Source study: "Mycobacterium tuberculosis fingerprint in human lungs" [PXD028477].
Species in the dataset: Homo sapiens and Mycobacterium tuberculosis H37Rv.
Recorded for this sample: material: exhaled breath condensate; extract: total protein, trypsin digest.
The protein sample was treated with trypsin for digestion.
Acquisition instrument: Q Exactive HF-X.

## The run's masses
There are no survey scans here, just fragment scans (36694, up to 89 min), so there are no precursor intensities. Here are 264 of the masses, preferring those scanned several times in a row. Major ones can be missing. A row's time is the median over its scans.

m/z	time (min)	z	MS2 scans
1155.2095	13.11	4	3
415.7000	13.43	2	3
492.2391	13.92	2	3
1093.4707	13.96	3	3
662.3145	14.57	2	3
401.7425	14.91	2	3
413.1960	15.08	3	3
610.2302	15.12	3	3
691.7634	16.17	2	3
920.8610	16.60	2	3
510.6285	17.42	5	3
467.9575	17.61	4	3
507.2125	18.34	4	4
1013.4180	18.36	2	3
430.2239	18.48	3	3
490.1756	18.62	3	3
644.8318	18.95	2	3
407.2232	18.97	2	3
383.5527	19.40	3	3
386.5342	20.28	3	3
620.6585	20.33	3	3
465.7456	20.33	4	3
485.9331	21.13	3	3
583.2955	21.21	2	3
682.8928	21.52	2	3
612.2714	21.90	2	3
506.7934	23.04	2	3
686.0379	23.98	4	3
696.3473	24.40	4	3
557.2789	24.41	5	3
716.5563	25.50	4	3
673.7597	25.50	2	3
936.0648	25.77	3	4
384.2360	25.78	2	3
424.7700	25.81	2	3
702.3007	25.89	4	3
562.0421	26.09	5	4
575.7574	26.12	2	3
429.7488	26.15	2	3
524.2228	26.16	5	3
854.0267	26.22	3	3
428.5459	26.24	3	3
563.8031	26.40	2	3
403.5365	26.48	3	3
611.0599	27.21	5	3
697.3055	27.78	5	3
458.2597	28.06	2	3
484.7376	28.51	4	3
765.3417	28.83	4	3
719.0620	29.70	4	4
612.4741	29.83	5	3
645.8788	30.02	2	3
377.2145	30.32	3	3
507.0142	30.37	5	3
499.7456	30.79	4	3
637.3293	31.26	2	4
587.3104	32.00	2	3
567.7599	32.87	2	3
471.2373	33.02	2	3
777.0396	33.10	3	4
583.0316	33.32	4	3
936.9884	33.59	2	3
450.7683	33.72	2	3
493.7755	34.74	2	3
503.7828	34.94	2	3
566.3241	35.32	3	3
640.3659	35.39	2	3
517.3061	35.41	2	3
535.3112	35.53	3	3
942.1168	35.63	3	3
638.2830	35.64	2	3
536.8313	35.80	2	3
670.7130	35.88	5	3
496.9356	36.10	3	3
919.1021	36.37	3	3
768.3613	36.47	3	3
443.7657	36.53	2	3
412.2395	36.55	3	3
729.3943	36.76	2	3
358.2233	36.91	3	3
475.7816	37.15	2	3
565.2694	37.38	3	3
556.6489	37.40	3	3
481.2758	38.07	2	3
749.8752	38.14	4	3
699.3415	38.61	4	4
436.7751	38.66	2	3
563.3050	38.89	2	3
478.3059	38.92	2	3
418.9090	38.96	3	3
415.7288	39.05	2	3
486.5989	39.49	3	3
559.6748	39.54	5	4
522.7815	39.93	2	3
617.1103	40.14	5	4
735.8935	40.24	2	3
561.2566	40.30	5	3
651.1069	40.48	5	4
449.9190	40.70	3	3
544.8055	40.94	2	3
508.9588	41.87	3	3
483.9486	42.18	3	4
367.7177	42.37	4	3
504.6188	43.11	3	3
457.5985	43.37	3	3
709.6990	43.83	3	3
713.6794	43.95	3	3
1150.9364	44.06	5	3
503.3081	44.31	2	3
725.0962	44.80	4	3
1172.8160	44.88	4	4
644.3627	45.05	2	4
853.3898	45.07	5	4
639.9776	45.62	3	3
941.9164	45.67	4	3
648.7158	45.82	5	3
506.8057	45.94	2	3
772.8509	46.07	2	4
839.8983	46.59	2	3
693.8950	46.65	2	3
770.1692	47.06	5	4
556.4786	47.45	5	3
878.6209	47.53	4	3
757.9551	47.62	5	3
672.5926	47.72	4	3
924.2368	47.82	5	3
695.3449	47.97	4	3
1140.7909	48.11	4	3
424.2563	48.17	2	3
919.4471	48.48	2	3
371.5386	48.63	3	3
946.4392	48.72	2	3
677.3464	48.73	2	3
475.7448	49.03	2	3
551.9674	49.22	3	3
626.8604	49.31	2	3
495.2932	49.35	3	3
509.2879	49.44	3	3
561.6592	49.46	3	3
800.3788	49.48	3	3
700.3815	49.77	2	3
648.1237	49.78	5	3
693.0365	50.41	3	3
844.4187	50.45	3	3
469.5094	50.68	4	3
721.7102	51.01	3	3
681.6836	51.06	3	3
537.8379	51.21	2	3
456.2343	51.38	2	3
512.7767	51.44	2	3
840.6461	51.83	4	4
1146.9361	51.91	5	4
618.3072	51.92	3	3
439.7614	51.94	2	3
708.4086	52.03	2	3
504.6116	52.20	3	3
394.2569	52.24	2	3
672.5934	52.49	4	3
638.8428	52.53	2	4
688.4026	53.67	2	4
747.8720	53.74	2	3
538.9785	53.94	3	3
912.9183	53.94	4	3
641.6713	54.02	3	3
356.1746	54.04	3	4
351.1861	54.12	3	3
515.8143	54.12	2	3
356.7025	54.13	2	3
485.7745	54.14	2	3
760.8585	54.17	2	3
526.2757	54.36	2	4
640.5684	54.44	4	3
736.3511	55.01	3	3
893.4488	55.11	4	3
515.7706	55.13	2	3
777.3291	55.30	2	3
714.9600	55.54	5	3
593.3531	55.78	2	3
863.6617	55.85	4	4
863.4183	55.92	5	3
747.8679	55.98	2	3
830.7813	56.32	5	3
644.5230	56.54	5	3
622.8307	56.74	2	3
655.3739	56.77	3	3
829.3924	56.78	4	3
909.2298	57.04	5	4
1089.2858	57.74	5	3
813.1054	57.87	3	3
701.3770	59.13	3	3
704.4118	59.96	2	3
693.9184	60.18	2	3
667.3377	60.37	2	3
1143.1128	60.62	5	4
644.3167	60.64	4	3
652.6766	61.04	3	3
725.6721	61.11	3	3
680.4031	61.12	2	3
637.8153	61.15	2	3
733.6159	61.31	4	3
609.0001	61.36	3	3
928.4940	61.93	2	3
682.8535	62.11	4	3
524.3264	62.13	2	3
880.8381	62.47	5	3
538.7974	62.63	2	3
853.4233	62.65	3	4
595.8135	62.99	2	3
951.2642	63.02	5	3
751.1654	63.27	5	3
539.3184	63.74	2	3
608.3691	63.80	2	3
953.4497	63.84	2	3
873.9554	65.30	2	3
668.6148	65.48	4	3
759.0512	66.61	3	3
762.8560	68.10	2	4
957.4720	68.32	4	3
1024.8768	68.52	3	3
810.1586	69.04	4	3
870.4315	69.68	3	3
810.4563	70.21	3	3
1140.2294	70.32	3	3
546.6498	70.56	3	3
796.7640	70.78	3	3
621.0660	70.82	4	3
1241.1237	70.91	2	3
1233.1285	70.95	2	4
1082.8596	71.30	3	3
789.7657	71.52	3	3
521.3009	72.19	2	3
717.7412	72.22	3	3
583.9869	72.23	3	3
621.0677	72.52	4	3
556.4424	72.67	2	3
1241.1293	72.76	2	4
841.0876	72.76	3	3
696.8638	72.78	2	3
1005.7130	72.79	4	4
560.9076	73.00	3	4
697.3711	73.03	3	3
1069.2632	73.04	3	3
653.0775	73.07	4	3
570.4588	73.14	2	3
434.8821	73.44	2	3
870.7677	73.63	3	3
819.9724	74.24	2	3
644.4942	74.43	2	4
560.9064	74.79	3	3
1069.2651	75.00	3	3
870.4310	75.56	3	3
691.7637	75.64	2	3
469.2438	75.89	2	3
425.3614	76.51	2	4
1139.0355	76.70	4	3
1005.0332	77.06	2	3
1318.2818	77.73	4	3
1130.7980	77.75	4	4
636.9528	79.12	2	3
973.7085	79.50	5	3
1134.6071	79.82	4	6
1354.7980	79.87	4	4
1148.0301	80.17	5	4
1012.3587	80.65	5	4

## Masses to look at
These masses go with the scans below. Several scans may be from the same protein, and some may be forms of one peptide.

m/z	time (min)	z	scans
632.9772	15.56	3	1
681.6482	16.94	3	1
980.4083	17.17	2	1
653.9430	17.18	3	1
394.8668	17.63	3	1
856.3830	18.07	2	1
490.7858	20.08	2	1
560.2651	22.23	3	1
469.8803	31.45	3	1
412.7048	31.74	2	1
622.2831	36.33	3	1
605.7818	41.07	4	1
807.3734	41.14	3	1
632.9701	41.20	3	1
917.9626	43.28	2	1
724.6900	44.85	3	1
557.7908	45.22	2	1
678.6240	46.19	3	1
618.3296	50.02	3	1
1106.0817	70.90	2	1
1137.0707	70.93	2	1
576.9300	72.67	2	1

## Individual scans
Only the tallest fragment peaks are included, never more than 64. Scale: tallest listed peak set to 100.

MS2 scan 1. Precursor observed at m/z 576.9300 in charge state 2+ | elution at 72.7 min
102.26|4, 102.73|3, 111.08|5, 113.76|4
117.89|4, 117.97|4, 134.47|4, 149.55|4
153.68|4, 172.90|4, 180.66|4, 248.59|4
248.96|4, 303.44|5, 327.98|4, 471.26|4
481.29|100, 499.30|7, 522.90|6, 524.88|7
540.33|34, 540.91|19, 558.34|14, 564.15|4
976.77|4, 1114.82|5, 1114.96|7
Matched peaks: no ion series assigned
Best match: unassigned

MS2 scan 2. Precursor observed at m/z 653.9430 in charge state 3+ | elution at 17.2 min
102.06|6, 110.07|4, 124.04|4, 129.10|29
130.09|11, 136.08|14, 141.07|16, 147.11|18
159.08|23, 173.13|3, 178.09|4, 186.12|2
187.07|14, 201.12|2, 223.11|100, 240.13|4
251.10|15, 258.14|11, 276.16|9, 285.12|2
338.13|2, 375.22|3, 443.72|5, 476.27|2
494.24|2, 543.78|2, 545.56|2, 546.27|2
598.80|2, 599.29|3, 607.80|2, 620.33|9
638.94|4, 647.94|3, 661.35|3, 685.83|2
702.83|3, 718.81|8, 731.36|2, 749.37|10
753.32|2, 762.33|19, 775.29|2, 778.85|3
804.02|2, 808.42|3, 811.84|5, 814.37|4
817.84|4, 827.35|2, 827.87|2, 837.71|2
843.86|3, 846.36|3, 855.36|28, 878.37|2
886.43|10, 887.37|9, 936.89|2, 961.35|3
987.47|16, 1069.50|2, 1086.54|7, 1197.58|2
Matched peaks: 223.11 = a2, 129.10 = y1-H2O, 855.36 = y13^2+, 159.08 = int(EG-CO), 147.11 = y1, 987.47 = y9, 251.10 = b2, 136.08 = imm(Y), 187.07 = int(EG), 130.09 = y1-NH3, 258.14 = y2-H2O, 886.43 = y8, 749.37 = y7, 276.16 = y2, 620.33 = y6, 1086.54 = y10, 102.06 = imm(E), 811.84 = y12^2+, 443.72 = y8^2+, 110.07 = imm(H), 599.29 = y11-NH3^2+, 647.94 = precursor-H2O^3+, 846.36 = y13-H2O^2+, 375.22 = y3, 173.13 = int(VT-CO), 543.78 = y10^2+, 338.13 = b3, 598.80 = y11-H2O^2+, 494.24 = y9^2+, 607.80 = y11^2+, 476.27 = y4, 936.89 = y14^2+, 1197.58 = y11-NH3, 731.36 = y7-H2O, 201.12 = int(VT)
Best match: SYSC[+305.0682]QVTHEGSTVEK
Conf.: 90%
Other contenders: none

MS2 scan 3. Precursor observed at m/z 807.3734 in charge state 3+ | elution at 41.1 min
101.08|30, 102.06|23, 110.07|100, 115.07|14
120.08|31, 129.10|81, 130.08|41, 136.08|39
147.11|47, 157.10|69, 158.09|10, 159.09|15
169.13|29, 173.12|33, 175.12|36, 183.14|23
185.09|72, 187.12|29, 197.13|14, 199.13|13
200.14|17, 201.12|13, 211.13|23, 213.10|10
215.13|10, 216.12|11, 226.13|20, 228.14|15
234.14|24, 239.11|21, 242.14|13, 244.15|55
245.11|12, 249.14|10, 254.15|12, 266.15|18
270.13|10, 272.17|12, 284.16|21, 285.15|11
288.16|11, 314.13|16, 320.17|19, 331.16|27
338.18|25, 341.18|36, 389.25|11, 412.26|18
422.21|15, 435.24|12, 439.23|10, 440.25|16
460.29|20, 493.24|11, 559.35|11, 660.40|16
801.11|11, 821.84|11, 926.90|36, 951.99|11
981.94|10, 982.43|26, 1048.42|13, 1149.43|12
Matched peaks: 110.07 = imm(H), 129.10 = y1-H2O, 185.09 = b2, 157.10 = a2, 147.11 = y1, 341.18 = b4, 926.90 = y14^2+, 120.08 = imm(F), 982.43 = y15-NH3^2+, 234.14 = y2, 102.06 = imm(E), 284.16 = b3, 266.15 = b3-H2O, 412.26 = a5, 440.25 = b5, 422.21 = y4, 1149.43 = y8, 254.15 = int(PVG), 285.15 = int(GVQ), 821.84 = y12^2+, 493.24 = y5, 981.94 = y15-H2O^2+
Best match: SPVGVQPILNEHTFC[+305.0682]AGMSK
Conf.: 85%
Other contenders: none

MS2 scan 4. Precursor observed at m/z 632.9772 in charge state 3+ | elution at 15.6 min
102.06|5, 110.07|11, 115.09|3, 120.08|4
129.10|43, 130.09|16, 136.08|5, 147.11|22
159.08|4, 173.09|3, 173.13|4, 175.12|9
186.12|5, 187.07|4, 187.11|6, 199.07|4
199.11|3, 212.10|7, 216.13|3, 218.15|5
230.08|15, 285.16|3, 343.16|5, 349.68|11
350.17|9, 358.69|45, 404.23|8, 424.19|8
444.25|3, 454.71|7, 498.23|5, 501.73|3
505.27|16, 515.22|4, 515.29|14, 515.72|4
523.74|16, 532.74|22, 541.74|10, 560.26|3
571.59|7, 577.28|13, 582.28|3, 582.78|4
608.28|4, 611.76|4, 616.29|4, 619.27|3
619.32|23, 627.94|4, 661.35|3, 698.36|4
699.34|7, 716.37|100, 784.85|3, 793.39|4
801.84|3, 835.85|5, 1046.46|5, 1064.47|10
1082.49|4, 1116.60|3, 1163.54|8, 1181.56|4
Matched peaks: 716.37 = y7, 358.69 = y7^2+, 619.32 = y6, 532.74 = b9-H2O^2+, 505.27 = y5, 230.08 = b2, 349.68 = y7-H2O^2+, 110.07 = imm(H), 1064.47 = b9-H2O, 541.74 = b9^2+, 350.17 = y7-NH3^2+, 175.12 = y1, 1163.54 = b10-H2O, 404.23 = y4, 212.10 = int(PN), 454.71 = b7^2+, 699.34 = y7-NH3, 187.11 = int(SV), 343.16 = b3, 498.23 = b8^2+, 608.28 = b5, 1181.56 = b10, 1082.49 = b9, 582.78 = b10-H2O^2+ 13C, 159.08 = int(TG), 793.39 = b6, 698.36 = y7-H2O, 582.28 = b10-H2O^2+, 173.09 = int(TA)
Best match: DNLQHK[+57.0215]DSSVPNTGTAR
Conf.: 70%
Other contenders: none

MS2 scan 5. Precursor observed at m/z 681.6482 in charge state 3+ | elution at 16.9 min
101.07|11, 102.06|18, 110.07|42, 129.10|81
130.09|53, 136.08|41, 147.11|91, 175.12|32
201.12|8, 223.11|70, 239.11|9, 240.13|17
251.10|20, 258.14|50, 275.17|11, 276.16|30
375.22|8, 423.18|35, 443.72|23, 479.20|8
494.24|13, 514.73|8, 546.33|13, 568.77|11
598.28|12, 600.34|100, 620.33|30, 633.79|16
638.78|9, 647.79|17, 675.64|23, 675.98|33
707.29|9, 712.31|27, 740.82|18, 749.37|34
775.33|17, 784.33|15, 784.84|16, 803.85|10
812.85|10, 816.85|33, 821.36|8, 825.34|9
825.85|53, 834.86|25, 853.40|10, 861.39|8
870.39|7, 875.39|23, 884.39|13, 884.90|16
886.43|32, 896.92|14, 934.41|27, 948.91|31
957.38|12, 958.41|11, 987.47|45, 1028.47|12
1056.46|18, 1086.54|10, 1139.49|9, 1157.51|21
Matched peaks: no ion series assigned
Best match: none found

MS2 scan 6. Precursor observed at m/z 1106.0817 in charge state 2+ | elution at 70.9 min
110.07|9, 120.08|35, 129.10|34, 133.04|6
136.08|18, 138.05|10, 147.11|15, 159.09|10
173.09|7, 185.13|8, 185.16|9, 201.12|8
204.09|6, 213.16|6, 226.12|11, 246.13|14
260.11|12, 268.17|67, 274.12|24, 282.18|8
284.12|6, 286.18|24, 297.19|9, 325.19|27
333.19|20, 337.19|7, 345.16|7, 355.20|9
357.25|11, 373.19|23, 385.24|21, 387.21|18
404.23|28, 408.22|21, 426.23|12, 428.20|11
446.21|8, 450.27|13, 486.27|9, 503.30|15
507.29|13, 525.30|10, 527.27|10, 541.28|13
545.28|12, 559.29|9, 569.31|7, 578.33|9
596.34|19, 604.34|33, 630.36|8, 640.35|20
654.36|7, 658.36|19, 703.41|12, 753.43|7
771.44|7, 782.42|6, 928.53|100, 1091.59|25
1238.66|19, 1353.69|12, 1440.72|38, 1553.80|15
Matched peaks: 928.53 = y9, 268.17 = b3-H2O, 1440.72 = y13, 120.08 = imm(F), 129.10 = y1-H2O, 604.34 = y5, 404.23 = y3, 325.19 = int(PGAV), 1091.59 = y10, 274.12 = int(C[+57.0215]L), 286.18 = b3, 373.19 = int(LVC[+57.0215]), 385.24 = b4, 333.19 = y2, 640.35 = b6-H2O, 1238.66 = y11, 658.36 = b6, 387.21 = y3-NH3, 136.08 = imm(Y), 147.11 = y1, 1553.80 = y14, 503.30 = y4, 246.13 = int(C[+57.0215]L-CO), 1353.69 = y12, 703.41 = y6, 426.23 = int(PGAVT), 260.11 = int(VC[+57.0215]), 545.28 = b5, 357.25 = a4, 226.12 = int(PGA), 525.30 = int(PGAVTV), 159.09 = imm(W), 527.27 = b5-H2O, 486.27 = y4-NH3, 185.16 = int(LV-CO), 630.36 = a6, 201.12 = int(IS), 753.43 = b7-H2O, 771.44 = b7, 173.09 = b2, 213.16 = int(LV), 133.04 = imm(C(cam))
Best match: ATLVC[+57.0215]LISDFYPGAVTVAWK
Conf.: 99%
Other contenders: none

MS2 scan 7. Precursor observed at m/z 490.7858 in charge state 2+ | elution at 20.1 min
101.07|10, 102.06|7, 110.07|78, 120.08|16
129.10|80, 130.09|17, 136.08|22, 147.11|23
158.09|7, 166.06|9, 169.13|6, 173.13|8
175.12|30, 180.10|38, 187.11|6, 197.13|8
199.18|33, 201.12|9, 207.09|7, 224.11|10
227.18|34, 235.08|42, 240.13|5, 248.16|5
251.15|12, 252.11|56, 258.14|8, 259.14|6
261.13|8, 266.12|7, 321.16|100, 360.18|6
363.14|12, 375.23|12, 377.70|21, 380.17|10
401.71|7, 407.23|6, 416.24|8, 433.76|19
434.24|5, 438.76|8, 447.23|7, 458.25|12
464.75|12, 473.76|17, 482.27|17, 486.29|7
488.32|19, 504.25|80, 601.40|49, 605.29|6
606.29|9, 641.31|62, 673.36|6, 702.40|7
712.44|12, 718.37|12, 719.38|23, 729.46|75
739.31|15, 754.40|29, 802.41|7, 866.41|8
Matched peaks: 110.07 = imm(H), 729.46 = y6, 252.11 = b2, 601.40 = y5, 235.08 = b2-NH3, 175.12 = y1, 488.32 = y4, 433.76 = y7^2+, 482.27 = precursor-NH3^2+, 375.23 = y3, 712.44 = y6-NH3, 363.14 = b3-NH3, 380.17 = b3, 101.07 = imm(Q), 224.11 = a2, 158.09 = y1-NH3, 259.14 = y2-NH3
Best match: NHQLIVTR
Conf.: 99%
Other contenders: none

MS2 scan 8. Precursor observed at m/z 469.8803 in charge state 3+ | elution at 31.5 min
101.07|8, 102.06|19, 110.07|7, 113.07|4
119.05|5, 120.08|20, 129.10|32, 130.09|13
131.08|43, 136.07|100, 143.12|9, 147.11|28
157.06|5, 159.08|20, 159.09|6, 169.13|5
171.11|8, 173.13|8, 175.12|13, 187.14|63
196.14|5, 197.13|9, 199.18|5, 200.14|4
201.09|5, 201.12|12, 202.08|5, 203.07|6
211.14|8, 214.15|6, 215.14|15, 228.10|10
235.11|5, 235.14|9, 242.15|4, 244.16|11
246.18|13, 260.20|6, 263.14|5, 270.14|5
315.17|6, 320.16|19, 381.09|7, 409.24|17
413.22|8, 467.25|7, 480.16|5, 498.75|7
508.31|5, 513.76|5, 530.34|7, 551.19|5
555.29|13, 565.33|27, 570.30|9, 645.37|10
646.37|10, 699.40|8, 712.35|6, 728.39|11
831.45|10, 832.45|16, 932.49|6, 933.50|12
Matched peaks: 136.07 = imm(Y), 129.10 = y1-H2O, 147.11 = y1, 565.33 = y5, 320.16 = int(YGV), 102.06 = imm(E), 409.24 = y3, 130.09 = y1-NH3, 246.18 = y2, 728.39 = y6, 381.09 = b3, 480.16 = b4, 508.31 = y4, 551.19 = b5, 242.15 = int(AVA)
Best match: SC[+119.0041]AVAEYGVYVK
Conf.: 85%
Other contenders: none

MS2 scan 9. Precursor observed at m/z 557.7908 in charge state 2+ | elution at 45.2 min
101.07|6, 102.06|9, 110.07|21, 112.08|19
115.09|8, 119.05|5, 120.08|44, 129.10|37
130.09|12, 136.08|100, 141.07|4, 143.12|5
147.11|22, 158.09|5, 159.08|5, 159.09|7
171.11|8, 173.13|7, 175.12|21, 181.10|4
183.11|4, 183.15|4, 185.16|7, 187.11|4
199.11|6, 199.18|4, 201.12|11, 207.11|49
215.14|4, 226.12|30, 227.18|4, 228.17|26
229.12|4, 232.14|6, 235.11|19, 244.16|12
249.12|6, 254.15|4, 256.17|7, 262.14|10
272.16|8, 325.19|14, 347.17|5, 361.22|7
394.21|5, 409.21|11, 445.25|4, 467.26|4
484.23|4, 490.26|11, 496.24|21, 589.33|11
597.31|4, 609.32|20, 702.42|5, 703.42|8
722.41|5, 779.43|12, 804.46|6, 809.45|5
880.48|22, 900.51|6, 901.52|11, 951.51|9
Matched peaks: 136.08 = imm(Y), 207.11 = a2, 120.08 = imm(F), 129.10 = y1-H2O, 147.11 = y1, 880.48 = y8, 496.24 = y4, 609.32 = y5, 235.11 = b2, 779.43 = y7, 130.09 = y1-NH3, 201.12 = int(LS), 409.21 = y3, 262.14 = y2, 951.51 = y9, 272.16 = int(TGI), 171.11 = int(GI), 173.13 = int(LS-CO), 159.08 = int(TG), 722.41 = y6, 143.12 = int(GI-CO), 254.15 = int(TGI-H2O), 467.26 = y9-H2O^2+, 199.18 = int(IL-CO), 183.11 = int(LS-H2O), 141.07 = int(TG-H2O), 227.18 = int(IL)
Best match: YATGILSFDK
Conf.: 99%
Other contenders: none

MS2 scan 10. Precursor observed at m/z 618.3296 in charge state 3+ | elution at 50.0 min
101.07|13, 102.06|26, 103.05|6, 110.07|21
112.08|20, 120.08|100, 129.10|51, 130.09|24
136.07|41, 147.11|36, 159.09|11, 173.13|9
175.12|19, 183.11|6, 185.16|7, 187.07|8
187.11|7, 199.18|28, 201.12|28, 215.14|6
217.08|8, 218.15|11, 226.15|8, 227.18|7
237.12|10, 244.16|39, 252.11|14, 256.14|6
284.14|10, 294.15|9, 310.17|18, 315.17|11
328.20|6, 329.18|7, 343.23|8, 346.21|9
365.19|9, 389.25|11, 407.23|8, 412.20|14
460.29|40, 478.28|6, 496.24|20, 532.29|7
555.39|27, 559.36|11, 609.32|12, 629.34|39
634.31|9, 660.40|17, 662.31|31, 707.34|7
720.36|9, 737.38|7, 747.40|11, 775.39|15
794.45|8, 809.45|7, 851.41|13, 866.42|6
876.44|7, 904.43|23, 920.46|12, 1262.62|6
Matched peaks: 120.08 = imm(F), 129.10 = y1-H2O, 629.34 = y5, 147.11 = y1, 199.18 = a2, 201.12 = y2-NH3, 130.09 = y1-NH3, 110.07 = imm(H), 252.11 = int(GGH), 412.20 = int(PWQ), 101.07 = imm(Q), 920.46 = y8, 315.17 = y5^2+, 159.09 = imm(W), 218.15 = y2, 365.19 = int(LGGH), 346.21 = y3, 329.18 = y3-NH3, 532.29 = y4, 227.18 = b2, 1262.62 = y11, 478.28 = b5, 328.20 = y3-H2O
Best match: ILGGHLDAK[+27.9949]GSFPWQAK
Conf.: 85%
Other contenders: none

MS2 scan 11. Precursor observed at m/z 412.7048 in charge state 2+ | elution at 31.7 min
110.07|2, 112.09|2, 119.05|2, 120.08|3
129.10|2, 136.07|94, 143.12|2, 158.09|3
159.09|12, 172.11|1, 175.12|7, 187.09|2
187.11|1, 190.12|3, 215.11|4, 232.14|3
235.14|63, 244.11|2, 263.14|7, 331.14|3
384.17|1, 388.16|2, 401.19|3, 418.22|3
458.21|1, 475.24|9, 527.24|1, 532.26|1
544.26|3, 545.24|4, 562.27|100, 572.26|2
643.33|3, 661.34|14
Matched peaks: 562.27 = y5, 136.07 = imm(Y), 235.14 = a2, 661.34 = y6, 159.09 = imm(W), 475.24 = y4, 175.12 = y1, 263.14 = b2, 545.24 = y5-NH3, 215.11 = y2-NH3, 401.19 = y3-NH3, 232.14 = y2, 331.14 = int(SGW), 418.22 = y3, 158.09 = y1-NH3, 544.26 = y5-H2O, 643.33 = y6-H2O, 388.16 = int(SGWG), 244.11 = int(GW), 112.09 = imm(R-NH3), 458.21 = y4-NH3, 187.11 = int(VS)
Best match: YVSGWGR
Conf.: 99%
Other contenders: none

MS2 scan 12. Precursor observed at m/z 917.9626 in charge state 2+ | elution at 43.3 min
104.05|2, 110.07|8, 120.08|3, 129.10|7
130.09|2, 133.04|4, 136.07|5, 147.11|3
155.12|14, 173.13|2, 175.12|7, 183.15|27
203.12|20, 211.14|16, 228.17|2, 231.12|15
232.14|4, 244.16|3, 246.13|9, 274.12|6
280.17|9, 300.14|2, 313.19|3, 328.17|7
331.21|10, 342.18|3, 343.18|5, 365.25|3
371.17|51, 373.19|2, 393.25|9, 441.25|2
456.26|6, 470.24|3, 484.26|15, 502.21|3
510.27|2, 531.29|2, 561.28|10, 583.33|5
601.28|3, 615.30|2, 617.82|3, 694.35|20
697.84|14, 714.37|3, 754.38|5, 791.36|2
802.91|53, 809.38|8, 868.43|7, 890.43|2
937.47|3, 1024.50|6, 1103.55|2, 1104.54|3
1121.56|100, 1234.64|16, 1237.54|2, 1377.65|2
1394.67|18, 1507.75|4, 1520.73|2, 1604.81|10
Matched peaks: 1121.56 = y10, 802.91 = y14^2+, 371.17 = int(PIC[+57.0215]), 183.15 = int(PI-CO), 694.35 = y6, 203.12 = a2, 1394.67 = y12, 1234.64 = y11, 211.14 = int(PI), 484.26 = int(PIC[+57.0215]L), 231.12 = b2, 697.84 = y12^2+, 1604.81 = y14, 561.28 = y10^2+, 331.21 = y3, 246.13 = int(IC[+57.0215]-CO), 809.38 = y7, 328.17 = b3, 175.12 = y1, 868.43 = y15^2+, 1024.50 = y9, 274.12 = int(IC[+57.0215]), 136.07 = imm(Y), 754.38 = y13^2+, 133.04 = imm(C(cam)), 1507.75 = y13, 232.14 = y2, 1104.54 = y10-NH3, 342.18 = int(MPI), 937.47 = y8, 617.82 = y11^2+, 313.19 = int(PSK), 601.28 = b5, 714.37 = b6, 502.21 = int(MPIC[+57.0215]), 1377.65 = y12-NH3, 1103.55 = y10-H2O, 531.29 = y5, 104.05 = imm(M), 441.25 = b4
Best match: VMPIC[+57.0215]LPSKDYAEVGR
Conf.: 99%
Other contenders: none

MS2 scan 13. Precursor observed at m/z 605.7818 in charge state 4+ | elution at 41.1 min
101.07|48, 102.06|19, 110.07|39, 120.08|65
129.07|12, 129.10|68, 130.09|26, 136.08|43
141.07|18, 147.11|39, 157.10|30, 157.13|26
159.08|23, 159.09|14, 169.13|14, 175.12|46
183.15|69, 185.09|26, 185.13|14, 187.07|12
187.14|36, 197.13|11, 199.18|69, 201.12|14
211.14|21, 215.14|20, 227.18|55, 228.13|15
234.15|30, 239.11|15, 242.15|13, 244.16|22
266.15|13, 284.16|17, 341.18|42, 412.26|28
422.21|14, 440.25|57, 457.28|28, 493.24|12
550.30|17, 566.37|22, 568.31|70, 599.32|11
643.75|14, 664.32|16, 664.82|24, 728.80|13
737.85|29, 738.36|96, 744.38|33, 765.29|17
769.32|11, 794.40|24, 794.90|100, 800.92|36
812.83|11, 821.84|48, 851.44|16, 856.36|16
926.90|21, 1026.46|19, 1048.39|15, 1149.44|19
The same neutral mass as scan 3, at another charge and at about the same time. Shared peaks include that scan's b5, y1, y2, y4, y5, y8, y12^2+ and y14^2+.
Matched peaks: 568.31 = b6, 129.10 = y1-H2O, 120.08 = imm(F), 440.25 = b5, 101.07 = imm(Q), 821.84 = y12^2+, 341.18 = b4, 110.07 = imm(H), 147.11 = y1, 157.10 = a2, 234.15 = y2, 412.26 = a5, 130.09 = y1-NH3, 185.09 = b2, 926.90 = y14^2+, 1149.44 = y8, 102.06 = imm(E), 550.30 = b6-H2O, 765.29 = y11^2+, 284.16 = b3, 1048.39 = y7, 643.75 = y9^2+, 422.21 = y4, 266.15 = b3-H2O, 493.24 = y5, 812.83 = y12-H2O^2+
Best match: SPVGVQPILNEHTFC[+305.0682]AGMSK
Conf.: 85%
Other contenders: none

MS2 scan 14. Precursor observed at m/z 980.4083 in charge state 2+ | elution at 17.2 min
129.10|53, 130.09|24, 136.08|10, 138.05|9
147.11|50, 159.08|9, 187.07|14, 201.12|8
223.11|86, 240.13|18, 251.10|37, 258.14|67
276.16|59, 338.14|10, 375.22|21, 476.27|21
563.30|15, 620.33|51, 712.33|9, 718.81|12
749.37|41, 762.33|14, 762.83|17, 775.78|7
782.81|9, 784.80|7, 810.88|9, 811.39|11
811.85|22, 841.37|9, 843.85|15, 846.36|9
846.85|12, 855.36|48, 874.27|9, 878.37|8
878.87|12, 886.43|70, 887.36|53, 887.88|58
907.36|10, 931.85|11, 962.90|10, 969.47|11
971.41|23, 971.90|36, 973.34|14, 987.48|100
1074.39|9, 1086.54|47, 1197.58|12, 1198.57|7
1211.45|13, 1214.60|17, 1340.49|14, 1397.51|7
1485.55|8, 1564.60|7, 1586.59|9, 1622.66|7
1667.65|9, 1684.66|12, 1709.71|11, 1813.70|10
Same neutral mass as scan 2, at another charge and at about the same time. Recurring here: scan 2's y4, y6, y7, y8, y9, y10, y12^2+ and y13^2+.
Matched peaks: 987.48 = y9, 223.11 = a2, 886.43 = y8, 258.14 = y2-H2O, 276.16 = y2, 129.10 = y1-H2O, 620.33 = y6, 147.11 = y1, 855.36 = y13^2+, 1086.54 = y10, 749.37 = y7, 251.10 = b2, 971.90 = precursor-H2O^2+ 13C, 130.09 = y1-NH3, 971.41 = precursor-H2O^2+, 811.85 = y12^2+, 476.27 = y4, 375.22 = y3, 1214.60 = y11, 563.30 = y5, 1340.49 = b9, 187.07 = int(EG), 973.34 = b6, 1211.45 = b8, 1684.66 = b13, 846.85 = y13-NH3^2+, 1197.58 = y11-NH3, 1709.71 = y13, 969.47 = y9-H2O, 907.36 = b14^2+, 1813.70 = b14, 136.08 = imm(Y), 338.14 = b3, 874.27 = b5, 846.36 = y13-H2O^2+, 1074.39 = b7, 159.08 = int(EG-CO), 201.12 = int(VT), 1397.51 = b10
Best match: SYSC[+305.0682]QVTHEGSTVEK
Conf.: 90%
Other contenders: none

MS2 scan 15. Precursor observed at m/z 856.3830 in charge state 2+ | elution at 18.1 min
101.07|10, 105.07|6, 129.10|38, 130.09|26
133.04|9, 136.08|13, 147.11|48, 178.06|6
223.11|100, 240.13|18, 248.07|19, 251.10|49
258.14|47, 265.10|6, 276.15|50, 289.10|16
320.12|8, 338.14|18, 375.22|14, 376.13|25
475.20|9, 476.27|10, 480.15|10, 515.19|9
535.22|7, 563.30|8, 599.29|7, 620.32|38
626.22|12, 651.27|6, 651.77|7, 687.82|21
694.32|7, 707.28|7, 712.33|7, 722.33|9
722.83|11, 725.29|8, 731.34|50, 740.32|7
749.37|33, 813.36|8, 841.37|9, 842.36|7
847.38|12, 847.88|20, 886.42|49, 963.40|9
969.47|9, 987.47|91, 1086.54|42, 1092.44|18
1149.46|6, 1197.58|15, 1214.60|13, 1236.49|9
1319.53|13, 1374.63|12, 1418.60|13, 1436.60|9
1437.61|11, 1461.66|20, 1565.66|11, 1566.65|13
Relative to scan 14, the neutral mass is about 248.05 Da lighter. Shared peaks include scan 14's y4, y5, y6, y7, y8, y9, y10 and y11. Shifted by that mass: that scan's b5 to 626.22, b6 to 725.29, b8 to 963.40, b9 to 1092.44, b10 to 1149.46.
Matched peaks: 223.11 = a2, 987.47 = y9, 276.15 = y2, 731.34 = y13^2+, 886.42 = y8, 251.10 = b2, 147.11 = y1, 258.14 = y2-H2O, 1086.54 = y10, 129.10 = y1-H2O, 620.32 = y6, 749.37 = y7, 130.09 = y1-NH3, 376.13 = int(SC[+57.0215]Q), 687.82 = y12^2+, 847.88 = precursor-NH3^2+, 1461.66 = y13, 248.07 = int(SC[+57.0215]), 338.14 = b3, 1092.44 = b9, 289.10 = int(C[+57.0215]Q), 1197.58 = y11-NH3, 375.22 = y3, 1214.60 = y11, 1319.53 = b12-H2O, 1418.60 = b13-H2O, 136.08 = imm(Y), 1566.65 = b14 13C, 1374.63 = y12, 626.22 = b5, 847.38 = precursor-H2O^2+, 1437.61 = b13 13C, 722.83 = y13-H2O^2+ 13C, 1565.66 = b14, 480.15 = b4-H2O, 476.27 = y4, 101.07 = imm(Q), 1436.60 = b13, 969.47 = y9-H2O, 133.04 = imm(C(cam)), 963.40 = b8, 1236.49 = b11, 475.20 = int(SC[+57.0215]QV), 722.33 = y13-H2O^2+, 563.30 = y5, 725.29 = b6, 320.12 = b3-H2O, 599.29 = y11-NH3^2+, 707.28 = b6-H2O, 1149.46 = b10
Best match: SYSC[+57.0215]QVTHEGSTVEK
Conf.: 99%
Other contenders: none

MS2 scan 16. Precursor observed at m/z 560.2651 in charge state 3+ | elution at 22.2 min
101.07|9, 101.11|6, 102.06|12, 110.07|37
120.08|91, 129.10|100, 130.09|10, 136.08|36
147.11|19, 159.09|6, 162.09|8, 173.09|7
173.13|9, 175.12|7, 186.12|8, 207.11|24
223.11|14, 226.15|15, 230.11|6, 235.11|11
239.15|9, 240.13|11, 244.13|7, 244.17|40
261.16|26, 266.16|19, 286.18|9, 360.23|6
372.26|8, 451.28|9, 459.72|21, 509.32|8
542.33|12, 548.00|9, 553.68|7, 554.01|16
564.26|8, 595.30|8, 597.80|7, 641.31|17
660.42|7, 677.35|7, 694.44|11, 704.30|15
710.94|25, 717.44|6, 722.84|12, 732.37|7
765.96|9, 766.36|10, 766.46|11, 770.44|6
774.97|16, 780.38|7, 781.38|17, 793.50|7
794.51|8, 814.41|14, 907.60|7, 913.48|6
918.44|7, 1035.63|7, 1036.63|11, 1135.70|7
Matched peaks: 129.10 = y1-H2O, 120.08 = imm(F), 110.07 = imm(H), 136.08 = imm(Y), 261.16 = y2, 207.11 = a2, 147.11 = y1, 641.31 = y12^2+, 814.41 = y7, 722.84 = y13^2+, 102.06 = imm(E), 235.11 = b2, 130.09 = y1-NH3, 766.36 = y14^2+, 564.26 = y5, 244.13 = y2-NH3, 597.80 = y11^2+, 677.35 = y6, 230.11 = y4-H2O^2+, 913.48 = y8, 101.11 = imm(K)
Best match: FSYSSGHVHLSSENK
Conf.: 99%
Other contenders: none

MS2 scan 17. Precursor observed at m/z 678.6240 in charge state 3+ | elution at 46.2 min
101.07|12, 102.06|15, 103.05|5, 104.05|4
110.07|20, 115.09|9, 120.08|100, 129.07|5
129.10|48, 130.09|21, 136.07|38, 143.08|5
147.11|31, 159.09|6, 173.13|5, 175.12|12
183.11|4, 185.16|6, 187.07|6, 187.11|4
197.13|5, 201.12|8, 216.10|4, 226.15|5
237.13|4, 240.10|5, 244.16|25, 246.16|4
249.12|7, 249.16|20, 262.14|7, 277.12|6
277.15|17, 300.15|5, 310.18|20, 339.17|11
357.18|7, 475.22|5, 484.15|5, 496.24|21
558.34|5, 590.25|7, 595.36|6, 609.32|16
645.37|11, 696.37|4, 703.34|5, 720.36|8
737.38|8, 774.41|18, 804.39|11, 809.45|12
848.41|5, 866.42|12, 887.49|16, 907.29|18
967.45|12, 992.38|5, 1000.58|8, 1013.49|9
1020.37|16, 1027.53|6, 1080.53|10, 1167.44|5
Matched peaks: no ion series assigned
Best match: no peptide assigned

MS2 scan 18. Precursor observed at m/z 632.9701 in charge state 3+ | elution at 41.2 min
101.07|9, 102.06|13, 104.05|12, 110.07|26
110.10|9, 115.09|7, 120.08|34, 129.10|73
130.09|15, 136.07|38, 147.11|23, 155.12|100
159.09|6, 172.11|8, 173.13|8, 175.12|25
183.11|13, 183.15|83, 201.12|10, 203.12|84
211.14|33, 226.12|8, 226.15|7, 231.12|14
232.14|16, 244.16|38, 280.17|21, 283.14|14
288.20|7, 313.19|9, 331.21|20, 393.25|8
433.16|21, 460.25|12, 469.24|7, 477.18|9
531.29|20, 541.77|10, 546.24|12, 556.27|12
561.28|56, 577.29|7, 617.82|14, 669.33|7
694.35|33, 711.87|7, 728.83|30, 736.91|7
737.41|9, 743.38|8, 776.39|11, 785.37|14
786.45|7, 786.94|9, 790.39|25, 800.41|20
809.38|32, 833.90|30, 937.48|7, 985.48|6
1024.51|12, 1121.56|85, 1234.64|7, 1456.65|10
Against scan 12, the neutral mass is about 61.98 Da heavier. The peaks in common include that scan's y6, y7, y8, y9, y10, y10^2+, y11 and y11^2+. Moved by the same mass, divided by the ion's charge: scan 12's y12 to 1456.65, y12^2+ to 728.83, y13^2+ to 785.37, y14^2+ to 833.90.
Matched peaks: 1121.56 = y10, 203.12 = a2, 183.15 = int(PI-CO), 561.28 = y10^2+, 136.07 = imm(Y), 211.14 = int(PI), 694.35 = y6, 809.38 = y7, 728.83 = y12^2+, 833.90 = y14^2+, 175.12 = y1, 433.16 = int(PIC[+119.0041]), 331.21 = y3, 531.29 = y5, 232.14 = y2, 231.12 = b2, 785.37 = y13^2+, 617.82 = y11^2+, 102.06 = imm(E), 546.24 = int(PIC[+119.0041]L), 1024.51 = y9, 104.05 = imm(M), 556.27 = y14^3+, 460.25 = y4, 1456.65 = y12, 313.19 = int(PSK), 1234.64 = y11, 937.48 = y8, 469.24 = y8^2+
Best match: VMPIC[+119.0041]LPSKDYAEVGR
Conf.: 90%
Other contenders: none

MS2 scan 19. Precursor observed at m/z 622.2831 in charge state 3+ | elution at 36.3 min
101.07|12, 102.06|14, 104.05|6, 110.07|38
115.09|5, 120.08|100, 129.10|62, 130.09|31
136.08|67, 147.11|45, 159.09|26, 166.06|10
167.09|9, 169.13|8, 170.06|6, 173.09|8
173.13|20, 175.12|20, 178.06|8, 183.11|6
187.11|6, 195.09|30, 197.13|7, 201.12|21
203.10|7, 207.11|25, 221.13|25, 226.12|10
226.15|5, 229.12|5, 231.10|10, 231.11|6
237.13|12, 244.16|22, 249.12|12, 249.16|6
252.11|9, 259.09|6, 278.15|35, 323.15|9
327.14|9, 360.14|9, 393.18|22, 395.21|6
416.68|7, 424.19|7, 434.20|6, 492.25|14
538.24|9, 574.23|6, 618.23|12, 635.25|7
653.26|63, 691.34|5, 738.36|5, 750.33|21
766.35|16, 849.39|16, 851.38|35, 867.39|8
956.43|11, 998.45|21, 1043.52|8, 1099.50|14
Matched peaks: 120.08 = imm(F), 653.26 = b7, 129.10 = y1-H2O, 147.11 = y1, 110.07 = imm(H), 851.38 = y7, 278.15 = y2, 130.09 = y1-NH3, 195.09 = b2, 221.13 = int(TF-CO), 393.18 = y3, 750.33 = y6, 201.12 = int(DL-CO), 998.45 = y8, 766.35 = b8, 849.39 = b9-H2O, 102.06 = imm(E), 1099.50 = y9, 492.25 = y4, 249.12 = int(TF), 231.10 = int(TE), 360.14 = int(TEE), 327.14 = b7^2+, 323.15 = b4, 538.24 = b6, 167.09 = a2, 252.11 = b3, 867.39 = b9, 173.09 = int(AT), 635.25 = b7-H2O, 203.10 = int(TE-CO), 424.19 = b5, 104.05 = imm(M), 259.09 = int(EE), 231.11 = int(TF-H2O), 434.20 = b9^2+, 229.12 = int(DL), 738.36 = a8
Best match: GHGATNDLTFTEEVDMK
Conf.: 99%
Other contenders: none

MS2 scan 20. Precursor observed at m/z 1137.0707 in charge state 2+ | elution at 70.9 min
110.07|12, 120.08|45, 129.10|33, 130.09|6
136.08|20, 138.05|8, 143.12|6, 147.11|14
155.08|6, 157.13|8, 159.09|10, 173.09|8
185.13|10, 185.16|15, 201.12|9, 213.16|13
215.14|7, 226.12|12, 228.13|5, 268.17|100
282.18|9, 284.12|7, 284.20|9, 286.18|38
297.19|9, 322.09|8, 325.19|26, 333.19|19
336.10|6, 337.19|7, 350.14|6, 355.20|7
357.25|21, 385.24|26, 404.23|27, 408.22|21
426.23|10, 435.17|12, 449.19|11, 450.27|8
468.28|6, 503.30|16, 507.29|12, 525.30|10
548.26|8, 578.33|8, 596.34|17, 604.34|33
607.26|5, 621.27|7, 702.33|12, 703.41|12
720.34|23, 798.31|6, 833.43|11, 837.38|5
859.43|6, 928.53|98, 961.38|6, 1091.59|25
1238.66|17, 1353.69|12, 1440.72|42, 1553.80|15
Relative to scan 6, this peptide measures about 61.98 Da heavier. The peaks in common include that scan's y5, y6, y9, y10, y11, y12, y13 and y14. Moved by the same mass: scan 6's b5 to 607.26, b6 to 720.34, b7 to 833.43.
Matched peaks: 268.17 = b3-H2O, 928.53 = y9, 120.08 = imm(F), 1440.72 = y13, 286.18 = b3, 129.10 = y1-H2O, 604.34 = y5, 404.23 = y3, 325.19 = int(PGAV), 385.24 = b4, 1091.59 = y10, 720.34 = b6, 357.25 = a4, 136.08 = imm(Y), 333.19 = y2, 1238.66 = y11, 503.30 = y4, 185.16 = int(LV-CO), 1553.80 = y14, 147.11 = y1, 213.16 = int(LV), 703.41 = y6, 702.33 = b6-H2O, 435.17 = int(LVC[+119.0041]), 1353.69 = y12, 226.12 = int(PGA), 833.43 = b7, 449.19 = int(C[+119.0041]LI), 525.30 = int(PGAVTV), 426.23 = int(PGAVT), 159.09 = imm(W), 201.12 = int(IS), 322.09 = int(VC[+119.0041]), 548.26 = int(LVC[+119.0041]L), 173.09 = b2, 215.14 = int(TL), 130.09 = y1-NH3, 155.08 = b2-H2O, 336.10 = int(C[+119.0041]L), 350.14 = int(SDF), 228.13 = int(GAV), 607.26 = b5
Best match: ATLVC[+119.0041]LISDFYPGAVTVAWK
Conf.: 90%
Other contenders: none

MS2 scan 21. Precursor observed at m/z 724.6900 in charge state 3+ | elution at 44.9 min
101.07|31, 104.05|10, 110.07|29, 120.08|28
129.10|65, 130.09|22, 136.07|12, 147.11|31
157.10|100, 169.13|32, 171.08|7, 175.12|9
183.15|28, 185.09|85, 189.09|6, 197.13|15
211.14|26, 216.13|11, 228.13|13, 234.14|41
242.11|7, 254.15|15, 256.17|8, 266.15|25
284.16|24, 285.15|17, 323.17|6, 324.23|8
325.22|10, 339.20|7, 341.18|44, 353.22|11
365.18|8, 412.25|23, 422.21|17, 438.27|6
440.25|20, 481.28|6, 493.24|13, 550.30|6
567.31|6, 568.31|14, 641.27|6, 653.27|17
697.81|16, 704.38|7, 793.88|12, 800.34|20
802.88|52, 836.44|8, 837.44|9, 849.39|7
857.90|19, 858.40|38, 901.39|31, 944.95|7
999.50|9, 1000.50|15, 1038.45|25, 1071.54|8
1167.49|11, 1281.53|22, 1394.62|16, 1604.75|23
Relative to scan 13, the neutral mass is about 248.05 Da lighter. The peaks in common include scan 13's b3, b4, b5, b6, y1, y2, y4 and y5. Shifted by that mass, divided by the ion's charge: that scan's y7 to 800.34, y8 to 901.39, y11^2+ to 641.27, y12^2+ to 697.81, y14^2+ to 802.88.
Matched peaks: 157.10 = a2, 185.09 = b2, 129.10 = y1-H2O, 802.88 = y14^2+, 341.18 = b4, 234.14 = y2, 858.40 = y15-NH3^2+, 169.13 = int(PV-CO), 147.11 = y1, 901.39 = y8, 101.07 = imm(Q), 110.07 = imm(H), 120.08 = imm(F), 183.15 = int(PI-CO), 211.14 = int(PI), 1038.45 = y9, 266.15 = b3-H2O, 284.16 = b3, 1604.75 = y14, 412.25 = a5, 1281.53 = y11, 130.09 = y1-NH3, 440.25 = b5, 800.34 = y7, 857.90 = y15-H2O^2+, 653.27 = y6, 422.21 = y4, 285.15 = int(GVQ), 697.81 = y12^2+, 1394.62 = y12, 254.15 = int(PVG), 197.13 = int(PV), 568.31 = b6, 228.13 = int(VQ), 493.24 = y5, 793.88 = y14-H2O^2+, 216.13 = y2-H2O, 1167.49 = y10, 353.22 = int(PVGV), 104.05 = imm(M), 365.18 = y3, 256.17 = a3, 324.23 = int(PIL), 944.95 = y17^2+, 339.20 = int(QPI), 481.28 = int(PVGVQ), 438.27 = int(VQPI), 550.30 = b6-H2O, 567.31 = int(PILNE), 323.17 = b4-H2O, 641.27 = y11^2+
Best match: SPVGVQPILNEHTFC[+57.0215]AGMSK
Conf.: 99%
Other contenders: none

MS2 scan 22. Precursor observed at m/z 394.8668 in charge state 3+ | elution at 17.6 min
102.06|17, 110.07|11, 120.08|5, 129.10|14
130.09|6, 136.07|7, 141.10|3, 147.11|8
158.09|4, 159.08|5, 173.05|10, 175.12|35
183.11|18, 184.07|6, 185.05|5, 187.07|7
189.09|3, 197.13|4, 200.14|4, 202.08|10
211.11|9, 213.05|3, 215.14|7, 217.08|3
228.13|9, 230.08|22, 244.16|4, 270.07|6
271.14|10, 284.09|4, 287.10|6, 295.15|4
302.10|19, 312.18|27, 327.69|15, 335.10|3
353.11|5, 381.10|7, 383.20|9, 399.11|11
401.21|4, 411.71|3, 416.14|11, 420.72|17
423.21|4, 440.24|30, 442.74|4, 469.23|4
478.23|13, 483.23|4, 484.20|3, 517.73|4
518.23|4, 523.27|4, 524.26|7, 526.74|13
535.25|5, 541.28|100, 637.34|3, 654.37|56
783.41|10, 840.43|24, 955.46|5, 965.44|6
Matched peaks: 541.28 = y4, 654.37 = y5, 175.12 = y1, 440.24 = y3, 312.18 = y2, 840.43 = y7, 230.08 = int(NN[+0.9840]), 302.10 = int(N[+0.9840]GE), 102.06 = imm(E), 420.72 = y7^2+, 327.69 = y5^2+, 526.74 = y9-NH3^2+, 478.23 = y8^2+, 416.14 = int(NN[+0.9840]GE), 110.07 = imm(H), 173.05 = int(N[+0.9840]G), 202.08 = int(NN[+0.9840]-CO), 783.41 = y6, 271.14 = y4^2+, 211.11 = b2-NH3, 228.13 = b2, 383.20 = y6-H2O^2+, 187.07 = int(GE), 524.26 = y4-NH3, 215.14 = int(IT), 287.10 = int(NN[+0.9840]G), 955.46 = y8, 535.25 = y9^2+, 159.08 = int(GE-CO), 284.09 = int(N[+0.9840]GE-H2O), 423.21 = y3-NH3, 295.15 = y2-NH3, 523.27 = y4-H2O, 197.13 = int(IT-H2O), 469.23 = y8-H2O^2+, 158.09 = y1-NH3, 200.14 = a2, 411.71 = y7-H2O^2+, 637.34 = y5-NH3
Best match: LNN[+0.9840]GEITQHR
Conf.: 99%
Other contenders: none

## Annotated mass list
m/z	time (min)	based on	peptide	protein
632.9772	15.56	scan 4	DNLQHK[+57.0215]DSSVPNTGTAR (uncertain)	C5, if the peptide is right
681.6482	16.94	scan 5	no label	-
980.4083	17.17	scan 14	SYSC[+305.0682]QVTHEGSTVEK	Immunoglobulin lambda-1 light chain (P0DOX8) (or a close relative)
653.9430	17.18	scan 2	SYSC[+305.0682]QVTHEGSTVEK	Immunoglobulin lambda-1 light chain (P0DOX8) (or a close relative)
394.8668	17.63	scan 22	LNN[+0.9840]GEITQHR	C4BPA
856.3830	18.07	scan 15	SYSC[+57.0215]QVTHEGSTVEK	Immunoglobulin lambda-1 light chain (P0DOX8) (or a close relative)
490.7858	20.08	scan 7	NHQLIVTR	ITIH3
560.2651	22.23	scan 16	FSYSSGHVHLSSENK	C5
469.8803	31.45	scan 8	SC[+119.0041]AVAEYGVYVK	HP (or a close relative)
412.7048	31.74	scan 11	YVSGWGR	HP (or a close relative)
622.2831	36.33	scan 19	GHGATNDLTFTEEVDMK	ITIH3
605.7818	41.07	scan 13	SPVGVQPILNEHTFC[+305.0682]AGMSK	HP
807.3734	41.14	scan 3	SPVGVQPILNEHTFC[+305.0682]AGMSK	HP
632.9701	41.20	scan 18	VMPIC[+119.0041]LPSKDYAEVGR	HP
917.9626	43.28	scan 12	VMPIC[+57.0215]LPSKDYAEVGR	HP
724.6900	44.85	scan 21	SPVGVQPILNEHTFC[+57.0215]AGMSK	HP
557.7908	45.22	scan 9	YATGILSFDK	HP
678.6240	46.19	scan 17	no label	-
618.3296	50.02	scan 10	ILGGHLDAK[+27.9949]GSFPWQAK	HP (or a close relative)
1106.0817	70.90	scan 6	ATLVC[+57.0215]LISDFYPGAVTVAWK	Immunoglobulin lambda-1 light chain (P0DOX8) (or a close relative)
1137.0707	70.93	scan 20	ATLVC[+119.0041]LISDFYPGAVTVAWK	Immunoglobulin lambda-1 light chain (P0DOX8) (or a close relative)
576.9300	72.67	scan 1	no label	-

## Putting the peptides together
- Scans 2, 6, 14, 15 and 20: 2 peptides of Immunoglobulin lambda-1 light chain (P0DOX8). These scans cover residues 134-153 and 194-208 of its 216 residues. Each could also come from a close relative.
- Scans 3, 8, 9, 10, 11, 12, 13, 18 and 21: 6 peptides of Haptoglobin (HP, P00738). These scans cover residues 162-178, 262-277, 280-286, 326-345 and 370-391 of its 406 residues. 3 of the peptides could also come from a close relative.
- Scans 7 and 19: 2 peptides of Inter-alpha-trypsin inhibitor heavy chain H3 (ITIH3, Q06033). These scans cover residues 521-537 and 841-848 of its 890 residues.